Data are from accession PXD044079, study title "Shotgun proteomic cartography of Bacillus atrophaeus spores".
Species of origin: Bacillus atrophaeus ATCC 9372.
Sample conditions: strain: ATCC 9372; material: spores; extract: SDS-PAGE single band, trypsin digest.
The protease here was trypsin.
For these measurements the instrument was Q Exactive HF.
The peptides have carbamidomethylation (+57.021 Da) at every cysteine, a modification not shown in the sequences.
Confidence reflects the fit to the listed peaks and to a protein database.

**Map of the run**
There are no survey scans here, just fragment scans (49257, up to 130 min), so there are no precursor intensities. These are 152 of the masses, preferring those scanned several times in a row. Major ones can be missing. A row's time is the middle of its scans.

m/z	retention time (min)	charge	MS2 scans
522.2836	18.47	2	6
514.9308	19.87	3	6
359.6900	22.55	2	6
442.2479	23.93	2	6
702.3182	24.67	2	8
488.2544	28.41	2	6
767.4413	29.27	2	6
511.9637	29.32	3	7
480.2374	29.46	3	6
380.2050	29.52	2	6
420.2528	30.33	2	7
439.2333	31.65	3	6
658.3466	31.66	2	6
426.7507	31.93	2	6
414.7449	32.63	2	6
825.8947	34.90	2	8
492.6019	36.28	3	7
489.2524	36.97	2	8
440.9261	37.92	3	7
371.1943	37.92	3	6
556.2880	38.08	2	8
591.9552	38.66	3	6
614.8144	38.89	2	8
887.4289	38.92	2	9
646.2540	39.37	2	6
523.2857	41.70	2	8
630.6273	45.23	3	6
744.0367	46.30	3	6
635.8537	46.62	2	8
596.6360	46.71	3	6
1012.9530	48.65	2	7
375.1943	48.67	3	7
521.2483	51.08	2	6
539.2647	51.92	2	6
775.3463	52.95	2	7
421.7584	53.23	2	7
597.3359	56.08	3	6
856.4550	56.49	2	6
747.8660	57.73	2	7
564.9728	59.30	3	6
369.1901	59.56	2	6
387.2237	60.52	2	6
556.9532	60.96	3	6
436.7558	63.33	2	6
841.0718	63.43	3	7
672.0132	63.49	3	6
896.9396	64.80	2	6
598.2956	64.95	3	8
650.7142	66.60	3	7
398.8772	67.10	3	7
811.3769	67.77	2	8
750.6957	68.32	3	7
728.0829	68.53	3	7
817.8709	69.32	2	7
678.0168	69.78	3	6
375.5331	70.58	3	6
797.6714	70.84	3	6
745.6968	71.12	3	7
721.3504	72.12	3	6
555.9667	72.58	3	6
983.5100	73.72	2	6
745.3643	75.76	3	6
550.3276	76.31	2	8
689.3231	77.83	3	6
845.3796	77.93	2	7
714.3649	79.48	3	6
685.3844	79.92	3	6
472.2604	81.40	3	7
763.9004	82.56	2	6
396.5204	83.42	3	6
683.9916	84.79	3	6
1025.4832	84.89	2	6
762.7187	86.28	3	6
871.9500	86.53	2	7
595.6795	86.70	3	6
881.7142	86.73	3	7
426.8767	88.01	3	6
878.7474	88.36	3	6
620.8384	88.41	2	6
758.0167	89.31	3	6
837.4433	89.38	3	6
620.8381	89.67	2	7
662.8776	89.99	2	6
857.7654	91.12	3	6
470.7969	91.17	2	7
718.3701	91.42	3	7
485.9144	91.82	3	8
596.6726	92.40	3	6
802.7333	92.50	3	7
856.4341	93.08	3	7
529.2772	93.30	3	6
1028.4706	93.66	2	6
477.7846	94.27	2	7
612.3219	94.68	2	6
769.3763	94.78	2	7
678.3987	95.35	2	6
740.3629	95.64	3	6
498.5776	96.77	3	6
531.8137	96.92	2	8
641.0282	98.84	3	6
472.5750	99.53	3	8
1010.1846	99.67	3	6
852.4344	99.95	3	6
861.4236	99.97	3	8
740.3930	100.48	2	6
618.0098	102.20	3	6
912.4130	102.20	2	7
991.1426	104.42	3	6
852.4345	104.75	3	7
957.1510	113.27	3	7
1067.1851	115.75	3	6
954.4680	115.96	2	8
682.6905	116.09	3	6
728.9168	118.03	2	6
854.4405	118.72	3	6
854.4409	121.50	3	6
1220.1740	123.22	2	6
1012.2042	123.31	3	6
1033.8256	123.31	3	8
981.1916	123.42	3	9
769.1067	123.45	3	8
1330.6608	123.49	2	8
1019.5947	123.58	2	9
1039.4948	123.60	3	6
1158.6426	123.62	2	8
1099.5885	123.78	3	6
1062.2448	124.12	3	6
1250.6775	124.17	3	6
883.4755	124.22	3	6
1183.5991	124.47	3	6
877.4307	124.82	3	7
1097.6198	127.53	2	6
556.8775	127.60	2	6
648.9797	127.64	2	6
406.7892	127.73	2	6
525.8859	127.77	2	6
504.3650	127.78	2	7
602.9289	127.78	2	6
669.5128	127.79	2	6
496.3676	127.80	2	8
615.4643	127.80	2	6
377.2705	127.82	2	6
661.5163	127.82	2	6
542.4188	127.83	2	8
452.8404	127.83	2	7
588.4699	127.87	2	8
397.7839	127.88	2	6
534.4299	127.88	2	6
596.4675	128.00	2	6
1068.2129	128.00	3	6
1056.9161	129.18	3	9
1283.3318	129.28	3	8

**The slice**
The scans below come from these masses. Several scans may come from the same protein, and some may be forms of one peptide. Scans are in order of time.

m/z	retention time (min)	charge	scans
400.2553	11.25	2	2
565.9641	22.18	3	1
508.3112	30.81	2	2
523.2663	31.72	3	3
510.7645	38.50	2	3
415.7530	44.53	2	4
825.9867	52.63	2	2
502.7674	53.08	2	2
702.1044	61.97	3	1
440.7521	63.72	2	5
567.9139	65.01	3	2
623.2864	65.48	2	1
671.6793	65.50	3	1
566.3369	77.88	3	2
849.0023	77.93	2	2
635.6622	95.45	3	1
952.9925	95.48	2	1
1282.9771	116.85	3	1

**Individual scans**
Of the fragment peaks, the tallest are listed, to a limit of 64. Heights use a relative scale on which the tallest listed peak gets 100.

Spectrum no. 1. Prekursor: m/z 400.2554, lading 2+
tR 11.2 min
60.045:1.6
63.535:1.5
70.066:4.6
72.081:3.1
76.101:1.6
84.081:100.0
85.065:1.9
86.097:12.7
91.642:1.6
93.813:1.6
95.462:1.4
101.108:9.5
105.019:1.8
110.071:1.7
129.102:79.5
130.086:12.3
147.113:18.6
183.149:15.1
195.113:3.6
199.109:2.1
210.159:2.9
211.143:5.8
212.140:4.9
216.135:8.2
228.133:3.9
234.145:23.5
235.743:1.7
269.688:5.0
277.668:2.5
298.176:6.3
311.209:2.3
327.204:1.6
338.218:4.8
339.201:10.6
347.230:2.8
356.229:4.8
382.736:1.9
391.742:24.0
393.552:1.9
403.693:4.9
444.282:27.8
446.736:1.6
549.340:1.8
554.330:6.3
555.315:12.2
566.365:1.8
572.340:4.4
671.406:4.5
Assignment: KVQPISK (99%)
Peak annotations:
- imm. K-NH3, 84.081
- y1-H2O, 129.102
- y4, 444.282
- parent-NH3²⁺, 391.742
- y2, 234.145
- y1, 147.113
- imm. L/I, 86.097
- y1-NH3, 130.086
- y5-NH3, 555.315
- b3-NH3, 339.201
- a1, 101.108
- y2-H2O, 216.135
- y5-H2O, 554.330
- PIS internal, 298.176
- b2-NH3, 211.143
- b3, 356.229
- b3-H2O, 338.218
- imm. P, 70.066
- y6, 671.406
- y5, 572.340
- VQ internal, 228.133
- imm. V, 72.081
- b2-H2O, 210.159
- y3, 347.230
- y5-H2O²⁺, 277.668
- b5, 566.365
- b5-NH3, 549.340
- b6²⁺, 327.204
- imm. S, 60.045

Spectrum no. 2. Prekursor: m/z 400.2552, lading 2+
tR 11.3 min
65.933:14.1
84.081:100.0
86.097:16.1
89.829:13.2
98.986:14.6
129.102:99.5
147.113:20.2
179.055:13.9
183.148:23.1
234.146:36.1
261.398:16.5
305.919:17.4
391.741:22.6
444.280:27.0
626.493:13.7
The same precursor as scan 1 and at about the same time. The peaks in common include that scan's y1, y2 and y4.
Assignment: KVQPISK (98%)
Peak annotations:
- imm. K-NH3, 84.081
- y1-H2O, 129.102
- y2, 234.146
- y4, 444.280
- parent-NH3²⁺, 391.741
- y1, 147.113
- imm. L/I, 86.097

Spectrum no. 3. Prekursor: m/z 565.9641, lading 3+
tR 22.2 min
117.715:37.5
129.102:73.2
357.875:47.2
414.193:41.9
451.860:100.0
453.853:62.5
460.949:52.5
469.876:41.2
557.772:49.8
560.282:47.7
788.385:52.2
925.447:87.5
Assignment: KTNQTVVHEDNAAIR (60%); else something else (40%)
Peak annotations:
- y8, 925.447
- y7, 788.385
- parent-NH3³⁺, 560.282

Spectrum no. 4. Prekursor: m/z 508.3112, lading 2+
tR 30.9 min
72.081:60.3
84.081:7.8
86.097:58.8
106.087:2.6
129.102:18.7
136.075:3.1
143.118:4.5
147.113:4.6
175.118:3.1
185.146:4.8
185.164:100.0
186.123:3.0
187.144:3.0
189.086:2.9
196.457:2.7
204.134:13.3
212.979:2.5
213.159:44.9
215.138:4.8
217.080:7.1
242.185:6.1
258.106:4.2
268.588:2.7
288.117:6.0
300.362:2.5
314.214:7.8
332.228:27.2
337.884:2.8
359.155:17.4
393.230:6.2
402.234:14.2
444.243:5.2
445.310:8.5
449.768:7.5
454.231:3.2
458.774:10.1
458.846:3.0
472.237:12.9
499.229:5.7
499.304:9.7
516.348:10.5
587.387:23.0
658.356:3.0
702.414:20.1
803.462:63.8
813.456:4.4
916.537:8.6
Assignment: VLTDAAIKGK (99%)
Peak annotations:
- a2, 185.164
- y8, 803.462
- imm. V, 72.081
- imm. L/I, 86.097
- b2, 213.159
- y3, 332.228
- y6, 587.387
- y7, 702.414
- y1-H2O, 129.102
- TDAA internal, 359.155
- y8²⁺, 402.234
- y2, 204.134
- y5, 516.348
- y9²⁺, 458.774
- parent-H2O²⁺, 499.304
- y9, 916.537
- y4, 445.310
- imm. K-NH3, 84.081
- y9-H2O²⁺, 449.768
- TD internal, 217.080
- y8-H2O²⁺, 393.230
- IK internal, 242.185
- TDA internal, 288.117
- LT internal, 215.138
- y1, 147.113
- DAA internal, 258.106
- y2-H2O, 186.123
- LT-CO internal, 187.144
- TD-CO internal, 189.086

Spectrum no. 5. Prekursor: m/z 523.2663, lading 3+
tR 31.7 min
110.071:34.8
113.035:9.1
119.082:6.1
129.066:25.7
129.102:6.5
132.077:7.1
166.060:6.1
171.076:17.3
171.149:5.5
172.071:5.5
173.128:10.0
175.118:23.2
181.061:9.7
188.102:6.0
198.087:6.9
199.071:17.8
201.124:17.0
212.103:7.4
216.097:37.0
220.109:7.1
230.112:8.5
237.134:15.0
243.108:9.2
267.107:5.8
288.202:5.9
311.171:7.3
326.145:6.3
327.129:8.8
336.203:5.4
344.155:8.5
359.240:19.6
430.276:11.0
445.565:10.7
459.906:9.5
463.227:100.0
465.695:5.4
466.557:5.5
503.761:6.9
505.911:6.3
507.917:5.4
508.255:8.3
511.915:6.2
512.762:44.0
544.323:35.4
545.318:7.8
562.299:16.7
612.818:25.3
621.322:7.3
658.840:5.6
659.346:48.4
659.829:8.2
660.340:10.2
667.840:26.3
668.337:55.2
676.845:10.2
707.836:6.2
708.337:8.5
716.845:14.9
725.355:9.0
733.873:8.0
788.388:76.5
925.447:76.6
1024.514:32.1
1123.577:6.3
Assignment: TNQTVVHEDNAAIR (99%)
Peak annotations:
- y8²⁺, 463.227
- y8, 925.447
- y7, 788.388
- y12-NH3²⁺, 668.337
- y6, 659.346
- y9²⁺, 512.762
- b2, 216.097
- y5, 544.323
- imm. H, 110.071
- y9, 1024.514
- y12-H2O²⁺, 667.840
- y11²⁺, 612.818
- y1, 175.118
- y3, 359.240
- b2-NH3, 199.071
- TV internal, 201.124
- y10²⁺, 562.299
- VH internal, 237.134
- y4, 430.276
- y12²⁺, 676.845
- TV-CO internal, 173.128
- NQ internal, 243.108
- y13-NH3²⁺, 725.355
- b3-NH3, 327.129
- QT internal, 230.112
- b3, 344.155
- y13²⁺, 733.873
- QT-H2O internal, 212.103
- b2-H2O, 198.087
- y9-H2O²⁺, 503.761
- b3-H2O, 326.145
- y10, 1123.577
- a2, 188.102
- y2, 288.202
- HE internal, 267.107
- VVH internal, 336.203

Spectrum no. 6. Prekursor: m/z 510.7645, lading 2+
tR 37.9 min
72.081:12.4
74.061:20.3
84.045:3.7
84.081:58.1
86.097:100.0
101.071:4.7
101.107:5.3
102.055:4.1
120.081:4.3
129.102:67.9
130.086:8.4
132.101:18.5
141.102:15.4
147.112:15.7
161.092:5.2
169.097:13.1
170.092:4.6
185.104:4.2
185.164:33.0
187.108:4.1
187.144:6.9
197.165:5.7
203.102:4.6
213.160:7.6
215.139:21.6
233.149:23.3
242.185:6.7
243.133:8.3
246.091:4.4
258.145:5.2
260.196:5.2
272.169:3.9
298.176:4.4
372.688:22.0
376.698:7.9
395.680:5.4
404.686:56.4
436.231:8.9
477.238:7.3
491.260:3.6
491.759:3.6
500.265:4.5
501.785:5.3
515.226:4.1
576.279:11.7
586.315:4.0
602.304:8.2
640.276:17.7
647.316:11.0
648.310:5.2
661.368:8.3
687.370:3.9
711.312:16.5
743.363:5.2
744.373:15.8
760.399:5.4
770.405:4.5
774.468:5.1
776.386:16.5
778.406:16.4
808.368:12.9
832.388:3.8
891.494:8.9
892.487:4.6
Assignment: LVPAGTGMM[Oxidation]K (45%); else LVPAGTGM[Oxidation]MK (40%)
Peak annotations (best match):
- imm. L/I, 86.097
- y1-H2O, 129.102
- imm. K-NH3, 84.081
- y8²⁺, 404.686
- a2, 185.164
- y8-CH4SO²⁺, 372.688
- imm. T, 74.061
- y6, 640.276
- y7, 711.312
- y8-CH4SO, 744.373
- y1, 147.112
- y8, 808.368
- imm. V, 72.081
- y6-CH4SO, 576.279
- y7-CH4SO, 647.316
- y1-NH3, 130.086
- b2, 213.160
- y8-H2O²⁺, 395.680
- imm. K, 101.107
- PAGTGM internal, 515.226

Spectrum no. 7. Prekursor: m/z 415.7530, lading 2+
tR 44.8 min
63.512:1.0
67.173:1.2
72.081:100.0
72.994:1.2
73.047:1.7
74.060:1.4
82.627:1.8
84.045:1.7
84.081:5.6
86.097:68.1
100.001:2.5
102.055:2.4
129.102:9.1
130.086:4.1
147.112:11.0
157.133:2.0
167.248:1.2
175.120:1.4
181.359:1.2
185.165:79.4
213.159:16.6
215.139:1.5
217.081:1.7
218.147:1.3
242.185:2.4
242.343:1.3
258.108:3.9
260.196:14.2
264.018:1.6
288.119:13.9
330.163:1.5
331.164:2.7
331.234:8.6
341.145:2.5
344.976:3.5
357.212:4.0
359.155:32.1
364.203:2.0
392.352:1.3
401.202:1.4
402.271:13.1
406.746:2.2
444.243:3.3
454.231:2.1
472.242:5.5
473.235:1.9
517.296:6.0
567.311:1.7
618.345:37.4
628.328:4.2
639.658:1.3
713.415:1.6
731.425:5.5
Compared with scan 4, this peptide measures about 185.12 Da lighter. Recurring here: scan 4's b2 and y1. Moved by the same mass: that scan's y4 to 260.196 (y2 here), y5 to 331.234 (y3 here), y6 to 402.271 (y4 here), y7 to 517.296 (y5 here), y8 to 618.345 (y6 here).
Assignment: VLTDAAIK (99%)
Peak annotations:
- imm. V, 72.081
- a2, 185.165
- imm. L/I, 86.097
- y6, 618.345
- TDAA internal, 359.155
- b2, 213.159
- y2, 260.196
- TDA internal, 288.119
- y4, 402.271
- y1, 147.112
- y1-H2O, 129.102
- y3, 331.234
- y5, 517.296
- imm. K-NH3, 84.081
- y7, 731.425
- y1-NH3, 130.086
- y7-H2O²⁺, 357.212
- DAA internal, 258.108
- y2-H2O, 242.185
- parent-H2O²⁺, 406.746
- TD internal, 217.081
- y7-H2O, 713.415
- LT internal, 215.139
- LTD internal, 330.163
- LTDA internal, 401.202
- imm. T, 74.060

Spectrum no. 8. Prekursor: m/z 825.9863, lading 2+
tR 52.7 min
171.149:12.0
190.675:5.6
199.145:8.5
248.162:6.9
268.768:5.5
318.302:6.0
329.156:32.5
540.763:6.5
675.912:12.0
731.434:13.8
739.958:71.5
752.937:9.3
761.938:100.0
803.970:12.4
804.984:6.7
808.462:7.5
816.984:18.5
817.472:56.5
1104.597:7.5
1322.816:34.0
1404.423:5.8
Assignment: GDRPATGRPVLLGITK (90%)
Peak annotations:
- y14²⁺, 739.958
- parent-NH3²⁺, 817.472
- y13, 1322.816
- b3, 329.156
- parent-H2O²⁺, 816.984
- y14-NH3²⁺, 731.434
- b15²⁺, 752.937
- y2, 248.162

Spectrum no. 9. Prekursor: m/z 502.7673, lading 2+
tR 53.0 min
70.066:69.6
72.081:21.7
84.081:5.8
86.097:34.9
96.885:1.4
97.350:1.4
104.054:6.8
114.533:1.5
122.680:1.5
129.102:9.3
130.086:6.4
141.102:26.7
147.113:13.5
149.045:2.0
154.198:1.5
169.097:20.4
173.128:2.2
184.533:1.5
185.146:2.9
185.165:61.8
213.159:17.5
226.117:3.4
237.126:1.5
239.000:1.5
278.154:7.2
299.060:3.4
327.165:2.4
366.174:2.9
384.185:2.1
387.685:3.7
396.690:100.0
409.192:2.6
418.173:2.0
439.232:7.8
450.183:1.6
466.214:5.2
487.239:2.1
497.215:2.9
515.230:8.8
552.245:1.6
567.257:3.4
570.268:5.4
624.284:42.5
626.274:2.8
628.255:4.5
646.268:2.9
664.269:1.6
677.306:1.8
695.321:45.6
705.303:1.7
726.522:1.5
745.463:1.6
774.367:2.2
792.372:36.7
Assignment: LVPAGTGMMK (99%)
Peak annotations:
- y8²⁺, 396.690
- imm. P, 70.066
- a2, 185.165
- y7, 695.321
- y6, 624.284
- y8, 792.372
- imm. L/I, 86.097
- PA-CO internal, 141.102
- imm. V, 72.081
- PA internal, 169.097
- b2, 213.159
- y1, 147.113
- y1-H2O, 129.102
- PAGTGM internal, 515.230
- y2, 278.154
- imm. M, 104.054
- y1-NH3, 130.086
- imm. K-NH3, 84.081
- y4, 466.214
- y8-H2O²⁺, 387.685
- y5, 567.257
- PAG internal, 226.117
- y3, 409.192
- PAGT internal, 327.165
- y8-H2O, 774.367
- PAGTG internal, 384.185
- y7-H2O, 677.306

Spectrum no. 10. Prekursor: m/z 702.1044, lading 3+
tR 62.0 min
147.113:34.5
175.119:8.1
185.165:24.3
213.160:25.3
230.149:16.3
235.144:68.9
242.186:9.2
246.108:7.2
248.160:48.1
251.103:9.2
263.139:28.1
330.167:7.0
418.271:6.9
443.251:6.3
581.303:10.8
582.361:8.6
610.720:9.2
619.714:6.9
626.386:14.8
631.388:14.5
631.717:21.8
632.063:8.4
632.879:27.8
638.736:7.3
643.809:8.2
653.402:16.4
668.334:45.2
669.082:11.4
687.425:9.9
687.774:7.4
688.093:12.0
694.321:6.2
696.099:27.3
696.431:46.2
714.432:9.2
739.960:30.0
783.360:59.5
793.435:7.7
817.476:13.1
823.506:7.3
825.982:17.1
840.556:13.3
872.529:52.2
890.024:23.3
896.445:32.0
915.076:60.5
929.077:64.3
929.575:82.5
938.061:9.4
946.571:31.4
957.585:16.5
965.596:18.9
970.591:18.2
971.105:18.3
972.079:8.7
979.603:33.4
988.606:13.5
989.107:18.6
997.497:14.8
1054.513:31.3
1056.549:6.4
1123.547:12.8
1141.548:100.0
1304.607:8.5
Compared with scan 8, this peptide measures about 453.33 Da heavier. Shared peaks include scan 8's y2 and y14²⁺. Shifted by that mass, divided by the ion's charge: that scan's b15²⁺ to 979.603 (b19²⁺ here).
Assignment: VLLKGDRPATGRPVLLGITK (90%)
Peak annotations:
- b18²⁺ 13C, 929.575
- b18²⁺, 929.077
- b17²⁺, 872.529
- y2, 248.160
- parent-NH3³⁺, 696.431
- y1, 147.113
- b19²⁺, 979.603
- y18²⁺, 946.571
- y14²⁺, 739.960
- b12²⁺, 632.879
- parent-H2O³⁺, 696.099
- b2, 213.160
- a2, 185.165
- y17²⁺, 890.024
- b19-H2O²⁺, 970.591
- y16²⁺, 825.982
- y13-NH3²⁺, 653.402
- y2-H2O, 230.149
- b6, 626.386
- y18³⁺, 631.388
- y8, 840.556
- y16-NH3²⁺, 817.476
- y19³⁺, 669.082
- y18-NH3²⁺, 938.061
- LK internal, 242.186
- y4, 418.271
Probably mixed in: VYSGTLDSGSYVR (2+, m/z 702.34): y1 175.119, b2 263.139, y5 581.303, y6 668.334, y7 783.360, y8 896.445, y9 997.497, y10 1054.513, y11 1141.548, y12 1304.607

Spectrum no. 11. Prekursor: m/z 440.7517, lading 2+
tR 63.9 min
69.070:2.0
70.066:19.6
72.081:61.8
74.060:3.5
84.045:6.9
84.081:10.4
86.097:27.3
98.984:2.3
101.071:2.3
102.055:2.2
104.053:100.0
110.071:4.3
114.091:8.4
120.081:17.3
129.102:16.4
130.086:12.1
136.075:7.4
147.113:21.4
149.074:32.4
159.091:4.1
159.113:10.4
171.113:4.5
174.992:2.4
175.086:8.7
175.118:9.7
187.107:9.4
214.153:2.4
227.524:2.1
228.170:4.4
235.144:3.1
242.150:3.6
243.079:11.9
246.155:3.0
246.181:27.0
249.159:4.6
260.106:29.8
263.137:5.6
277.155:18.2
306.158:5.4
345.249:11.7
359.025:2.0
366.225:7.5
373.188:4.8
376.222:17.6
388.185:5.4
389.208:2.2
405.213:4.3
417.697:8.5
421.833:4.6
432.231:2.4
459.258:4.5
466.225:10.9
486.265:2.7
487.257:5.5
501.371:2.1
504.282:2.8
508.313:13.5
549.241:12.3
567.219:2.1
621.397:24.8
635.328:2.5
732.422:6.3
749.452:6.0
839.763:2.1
Assignment: unassigned

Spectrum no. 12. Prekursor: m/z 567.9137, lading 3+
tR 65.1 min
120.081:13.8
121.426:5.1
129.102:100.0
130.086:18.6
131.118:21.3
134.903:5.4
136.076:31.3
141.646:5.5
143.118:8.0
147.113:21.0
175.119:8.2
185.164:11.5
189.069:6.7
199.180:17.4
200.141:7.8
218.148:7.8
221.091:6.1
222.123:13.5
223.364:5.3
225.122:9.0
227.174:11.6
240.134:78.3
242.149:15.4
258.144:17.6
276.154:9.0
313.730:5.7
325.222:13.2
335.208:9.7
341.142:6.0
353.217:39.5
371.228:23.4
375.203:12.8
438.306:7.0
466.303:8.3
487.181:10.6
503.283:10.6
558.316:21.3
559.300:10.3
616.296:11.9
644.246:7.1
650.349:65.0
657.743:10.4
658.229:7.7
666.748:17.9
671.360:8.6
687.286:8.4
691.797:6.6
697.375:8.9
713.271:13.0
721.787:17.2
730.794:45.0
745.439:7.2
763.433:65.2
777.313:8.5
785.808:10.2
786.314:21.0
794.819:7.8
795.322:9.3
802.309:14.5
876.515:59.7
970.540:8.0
Assignment: unassigned

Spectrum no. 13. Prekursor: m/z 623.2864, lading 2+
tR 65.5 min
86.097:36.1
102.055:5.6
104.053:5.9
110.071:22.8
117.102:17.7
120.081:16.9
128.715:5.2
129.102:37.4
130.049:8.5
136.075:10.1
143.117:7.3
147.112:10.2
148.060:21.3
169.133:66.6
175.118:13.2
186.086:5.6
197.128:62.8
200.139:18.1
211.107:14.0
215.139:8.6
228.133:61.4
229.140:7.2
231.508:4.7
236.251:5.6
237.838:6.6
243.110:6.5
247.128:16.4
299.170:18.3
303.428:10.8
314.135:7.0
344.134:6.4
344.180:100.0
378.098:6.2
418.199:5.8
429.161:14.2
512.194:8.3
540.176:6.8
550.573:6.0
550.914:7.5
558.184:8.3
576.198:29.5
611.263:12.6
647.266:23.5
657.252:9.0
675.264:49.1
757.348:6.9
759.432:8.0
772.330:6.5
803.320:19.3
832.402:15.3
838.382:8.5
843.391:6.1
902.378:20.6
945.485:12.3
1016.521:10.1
Assignment: VQPTDDM[Oxidation]VPVE (99%)
Peak annotations:
- y3, 344.180
- b2, 228.133
- PTDDM[Oxidation]V internal, 675.264
- PTDDM[Oxidation] internal, 576.198
- y1, 148.060
- b7, 803.320
- a2, 200.139
- y2, 247.128
- PTDD internal, 429.161
- b2-NH3, 211.107
- y1-H2O, 130.049
- PTD internal, 314.135
- DDM[Oxidation] internal, 378.098
- imm. M, 104.053
- imm. E, 102.055

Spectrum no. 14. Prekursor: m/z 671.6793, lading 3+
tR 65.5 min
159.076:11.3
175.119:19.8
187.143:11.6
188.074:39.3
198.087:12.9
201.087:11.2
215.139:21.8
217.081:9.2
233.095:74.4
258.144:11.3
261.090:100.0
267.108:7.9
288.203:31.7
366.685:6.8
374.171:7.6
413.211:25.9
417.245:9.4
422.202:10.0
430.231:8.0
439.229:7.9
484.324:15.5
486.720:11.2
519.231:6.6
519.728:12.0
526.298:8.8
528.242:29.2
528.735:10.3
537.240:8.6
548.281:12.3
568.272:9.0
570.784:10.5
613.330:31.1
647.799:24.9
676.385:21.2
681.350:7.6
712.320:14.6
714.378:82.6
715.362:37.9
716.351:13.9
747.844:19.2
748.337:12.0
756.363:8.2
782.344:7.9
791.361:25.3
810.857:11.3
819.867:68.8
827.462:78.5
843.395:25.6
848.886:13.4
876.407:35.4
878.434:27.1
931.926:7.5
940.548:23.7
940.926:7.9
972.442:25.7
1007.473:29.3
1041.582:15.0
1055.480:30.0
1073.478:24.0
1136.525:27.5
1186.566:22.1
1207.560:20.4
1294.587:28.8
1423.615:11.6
Assignment: TDLRGGDQETLLTSIHEK (99%)
Peak annotations:
- y6, 714.378
- y7, 827.462
- y5, 613.330
- b10-H2O, 1055.480
- b10-H2O²⁺, 528.242
- y3, 413.211
- b9, 972.442
- b8, 843.395
- b10, 1073.478
- y8, 940.548
- b11, 1186.566
- y9, 1041.582
- y2-H2O, 258.144
- b9²⁺, 486.720
- b10-NH3²⁺, 528.735
- b8²⁺, 422.202
- b2, 217.081
- y4, 526.298
- b10²⁺, 537.240
- TSIH internal, 439.229
Probably mixed in: MEIGSAESAEESDKMEIR (3+, m/z 671.30): y1 175.119, b2 261.090, y2 288.203, b3 374.171, y3 417.245, y5 676.385, y7 878.434, y9 1136.525, y10 1207.560, y11 1294.587

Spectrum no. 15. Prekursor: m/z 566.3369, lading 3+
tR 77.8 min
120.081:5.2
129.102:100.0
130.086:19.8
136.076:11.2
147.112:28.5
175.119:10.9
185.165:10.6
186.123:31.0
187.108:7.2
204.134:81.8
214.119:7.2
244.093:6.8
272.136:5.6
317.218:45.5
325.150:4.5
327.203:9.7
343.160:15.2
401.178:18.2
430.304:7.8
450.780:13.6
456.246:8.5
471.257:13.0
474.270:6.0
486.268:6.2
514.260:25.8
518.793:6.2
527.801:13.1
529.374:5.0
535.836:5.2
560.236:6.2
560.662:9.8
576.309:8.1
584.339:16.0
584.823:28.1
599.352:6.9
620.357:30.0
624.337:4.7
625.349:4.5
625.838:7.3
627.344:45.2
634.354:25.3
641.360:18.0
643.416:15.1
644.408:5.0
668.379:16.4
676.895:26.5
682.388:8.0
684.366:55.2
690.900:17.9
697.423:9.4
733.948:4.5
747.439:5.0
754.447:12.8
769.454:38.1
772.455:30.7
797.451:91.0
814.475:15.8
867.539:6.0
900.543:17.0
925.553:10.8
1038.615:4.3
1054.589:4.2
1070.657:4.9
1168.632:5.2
Assignment: RDELLGLKENVIIGK (99%)
Peak annotations:
- y1-H2O, 129.102
- b7, 797.451
- y2, 204.134
- b6, 684.366
- y3, 317.218
- b5, 627.344
- a7, 769.454
- y2-H2O, 186.123
- y7, 772.455
- y1, 147.112
- b10²⁺, 584.823
- b4, 514.260
- b11²⁺, 634.354
- y1-NH3, 130.086
- b3, 401.178
- b12²⁺, 690.900
- y8, 900.543
- ENV internal, 343.160
- y6, 643.416
- y8²⁺, 450.780
- b9²⁺, 527.801
- KENV internal, 471.257
- y7-H2O, 754.447
- b8, 925.553
- parent-NH3³⁺, 560.662
- NVI internal, 327.203
- ENVI internal, 456.246
- b10-NH3²⁺, 576.309
- b12-NH3²⁺, 682.388
- y4, 430.304
- b11-NH3²⁺, 625.838
- y2-NH3, 187.108
- NV internal, 214.119
- a5, 599.352
- EN internal, 244.093
- b9-H2O²⁺, 518.793
- a4, 486.268
- b2, 272.136
- b10, 1168.632
- y10²⁺, 535.836
- b13²⁺, 747.439
- y5, 529.374
- y10, 1070.657
- ENV-H2O internal, 325.150
- b11-H2O²⁺, 625.349
- b9, 1054.589

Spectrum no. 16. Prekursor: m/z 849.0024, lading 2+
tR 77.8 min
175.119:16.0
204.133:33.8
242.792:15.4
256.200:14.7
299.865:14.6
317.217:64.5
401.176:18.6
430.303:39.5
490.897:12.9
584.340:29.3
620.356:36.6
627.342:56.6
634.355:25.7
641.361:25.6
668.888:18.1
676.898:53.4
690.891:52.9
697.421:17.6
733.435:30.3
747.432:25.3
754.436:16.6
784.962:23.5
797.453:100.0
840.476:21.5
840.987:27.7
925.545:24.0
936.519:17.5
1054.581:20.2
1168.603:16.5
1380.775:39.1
The same neutral mass as scan 15, in a different charge state and at about the same time. Shared peaks include scan 15's b8, b9, b11²⁺, b12²⁺, b13²⁺, y2, y3 and y4.
Assignment: RDELLGLKENVIIGK (99%)
Peak annotations:
- b7, 797.453
- y3, 317.217
- b5, 627.342
- b12²⁺, 690.891
- y4, 430.303
- b12, 1380.775
- y2, 204.133
- b11²⁺, 634.355
- b13²⁺, 747.432
- b8, 925.545
- parent-NH3²⁺, 840.476
- b9, 1054.581
- b3, 401.176
- y7-H2O, 754.436

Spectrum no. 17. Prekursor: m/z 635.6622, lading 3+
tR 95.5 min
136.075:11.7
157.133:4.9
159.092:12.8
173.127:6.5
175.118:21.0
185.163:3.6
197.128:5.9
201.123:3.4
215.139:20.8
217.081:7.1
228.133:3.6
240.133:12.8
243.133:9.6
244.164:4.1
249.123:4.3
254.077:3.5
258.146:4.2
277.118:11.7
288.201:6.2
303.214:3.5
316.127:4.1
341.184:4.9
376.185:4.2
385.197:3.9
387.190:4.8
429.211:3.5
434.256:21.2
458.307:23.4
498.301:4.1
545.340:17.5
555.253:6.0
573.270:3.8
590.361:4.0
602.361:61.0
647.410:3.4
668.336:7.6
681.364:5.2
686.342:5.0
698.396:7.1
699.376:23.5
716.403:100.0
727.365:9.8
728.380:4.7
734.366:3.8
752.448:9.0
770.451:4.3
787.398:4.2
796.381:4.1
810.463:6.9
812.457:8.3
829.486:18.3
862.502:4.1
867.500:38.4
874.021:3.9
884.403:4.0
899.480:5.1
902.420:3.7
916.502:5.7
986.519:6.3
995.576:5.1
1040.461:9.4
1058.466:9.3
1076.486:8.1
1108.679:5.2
Assignment: EKEWLTDSSLNGSGLLR (99%)
Peak annotations:
- y7, 716.403
- y6, 602.361
- y7-NH3, 699.376
- y4, 458.307
- y1, 175.118
- LT internal, 215.139
- y8, 829.486
- y5, 545.340
- b2-H2O, 240.133
- imm. W, 159.092
- b9-H2O, 1058.466
- y8-NH3, 812.457
- b9, 1076.486
- b5-H2O, 668.336
- y7-H2O, 698.396
- TD internal, 217.081
- SL-CO internal, 173.127
- y10-NH3, 986.519
- y2, 288.201
- b4-H2O, 555.253
- LT-H2O internal, 197.128
- b5, 686.342
- b3, 387.190
- b2, 258.146
- b6, 787.398
- EW internal, 316.127
- b7-H2O, 884.403
- b6-H2O²⁺, 385.197
- b4, 573.270
- b7, 902.420
- LN internal, 228.133
- EWL internal, 429.211
- SL internal, 201.123

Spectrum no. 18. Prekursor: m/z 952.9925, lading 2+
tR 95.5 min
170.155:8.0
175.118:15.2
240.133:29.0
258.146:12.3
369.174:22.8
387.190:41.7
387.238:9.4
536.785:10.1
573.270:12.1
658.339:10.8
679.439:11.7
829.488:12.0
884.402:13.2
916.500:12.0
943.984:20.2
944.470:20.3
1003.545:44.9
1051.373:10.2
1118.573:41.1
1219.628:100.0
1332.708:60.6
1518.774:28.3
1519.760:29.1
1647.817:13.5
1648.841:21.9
Same neutral mass as scan 17, in a different charge state and at about the same time. Shared peaks include that scan's b2, b3, b4, y1 and y8.
Assignment: EKEWLTDSSLNGSGLLR (99%)
Peak annotations:
- y12, 1219.628
- y13, 1332.708
- y10, 1003.545
- b3, 387.190
- y11, 1118.573
- b2-H2O, 240.133
- y14, 1518.774
- b3-H2O, 369.174
- parent-NH3²⁺, 944.470
- parent-H2O²⁺, 943.984
- y1, 175.118
- y15, 1647.817
- b7-H2O, 884.402
- b2, 258.146
- b4, 573.270
- y8, 829.488
- y13-NH3²⁺, 658.339

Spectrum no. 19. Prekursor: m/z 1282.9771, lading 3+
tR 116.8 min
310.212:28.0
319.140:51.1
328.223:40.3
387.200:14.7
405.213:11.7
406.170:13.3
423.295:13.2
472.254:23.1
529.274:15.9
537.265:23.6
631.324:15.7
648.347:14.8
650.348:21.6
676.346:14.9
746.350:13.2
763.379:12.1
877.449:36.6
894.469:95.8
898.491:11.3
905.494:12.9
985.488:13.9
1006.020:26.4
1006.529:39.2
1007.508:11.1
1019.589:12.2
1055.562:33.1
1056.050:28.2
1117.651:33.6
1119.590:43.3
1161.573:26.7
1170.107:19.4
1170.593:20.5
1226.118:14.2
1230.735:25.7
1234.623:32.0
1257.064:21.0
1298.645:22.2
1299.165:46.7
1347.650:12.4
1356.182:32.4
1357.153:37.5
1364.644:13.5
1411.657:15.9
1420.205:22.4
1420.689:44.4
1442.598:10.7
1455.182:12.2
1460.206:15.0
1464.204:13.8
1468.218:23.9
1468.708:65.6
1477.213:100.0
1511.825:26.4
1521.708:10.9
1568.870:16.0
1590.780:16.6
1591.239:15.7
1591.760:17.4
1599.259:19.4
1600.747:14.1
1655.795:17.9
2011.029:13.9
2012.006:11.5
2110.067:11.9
Assignment: LLTLPEHTLVLSGHGPETDVQTEQDQNPFLNGFSL (99%)
Peak annotations:
- b27²⁺, 1477.213
- y8, 894.469
- b27-NH3²⁺, 1468.708
- NGF internal, 319.140
- b21²⁺, 1119.590
- b3, 328.223
- b19²⁺ 13C, 1006.529
- y8-NH3, 877.449
- b10, 1117.651
- b20²⁺, 1055.562
- b25²⁺, 1356.182
- b23²⁺, 1234.623
- b3-H2O, 310.212
- b22-NH3²⁺, 1161.573
- b19²⁺, 1006.020
- b14, 1511.825
- b11, 1230.735
- b27-H2O²⁺, 1468.218
- y5, 537.265
- NPFL internal, 472.254
- b26²⁺, 1420.205
- b24²⁺, 1298.645
- y6, 650.348
- y23-NH3²⁺, 1257.064
- b22²⁺, 1170.107
- b29²⁺, 1599.259
- b30²⁺, 1655.795
- y14-H2O, 1591.760
- y29²⁺, 1590.780
- b15, 1568.870
- PFLNG internal, 529.274
- PFLNGF internal, 676.346
- b23-NH3²⁺, 1226.118
- b19, 2011.029
- NGFS internal, 406.170
- b4-H2O, 423.295
- b8, 905.494
- b25-NH3²⁺, 1347.650
- b20, 2110.067
- y4-H2O, 405.213

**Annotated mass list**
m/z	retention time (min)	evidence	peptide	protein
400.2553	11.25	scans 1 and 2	KVQPISK	rpoC
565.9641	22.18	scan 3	KTNQTVVHEDNAAIR (uncertain)	rpmD, if the peptide is right
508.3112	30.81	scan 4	VLTDAAIKGK	rpoC
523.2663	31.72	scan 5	TNQTVVHEDNAAIR	rpmD
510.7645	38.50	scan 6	LVPAGTGMM[Oxidation]K (site uncertain)	rpoC
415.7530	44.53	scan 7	VLTDAAIK	rpoC
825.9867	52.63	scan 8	GDRPATGRPVLLGITK	rpoC
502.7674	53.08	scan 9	LVPAGTGMMK	rpoC
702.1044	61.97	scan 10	VLLKGDRPATGRPVLLGITK	rpoC
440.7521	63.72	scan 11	not assigned	-
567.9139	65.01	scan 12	not assigned	-
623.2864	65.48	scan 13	VQPTDDM[Oxidation]VPVE	rpoC
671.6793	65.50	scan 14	TDLRGGDQETLLTSIHEK	Metal-binding hydrolase (A0ABM5LYQ9)
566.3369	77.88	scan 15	RDELLGLKENVIIGK	rpoC
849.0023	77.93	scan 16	RDELLGLKENVIIGK	rpoC
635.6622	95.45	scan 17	EKEWLTDSSLNGSGLLR	Metal-binding hydrolase (A0ABM5LYQ9)
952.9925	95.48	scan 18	EKEWLTDSSLNGSGLLR	Metal-binding hydrolase (A0ABM5LYQ9)
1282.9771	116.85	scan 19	LLTLPEHTLVLSGHGPETDVQTEQDQNPFLNGFSL	Metal-binding hydrolase (A0ABM5LYQ9)

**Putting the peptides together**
- Scans 1, 2, 4, 6, 7, 8, 9, 10, 13, 15 and 16: 8 peptides of DNA-directed RNA polymerase subunit beta' (rpoC, A0ABM5M3F4). These scans cover residues 1106-1125, 1145-1179 and 1182-1199 of its 1199 residues.
- Scans 14, 17, 18 and 19: 3 peptides of Metal-binding hydrolase (BATR1942_10710, A0ABM5LYQ9). These scans cover residues 81-97 and 160-212 of its 212 residues.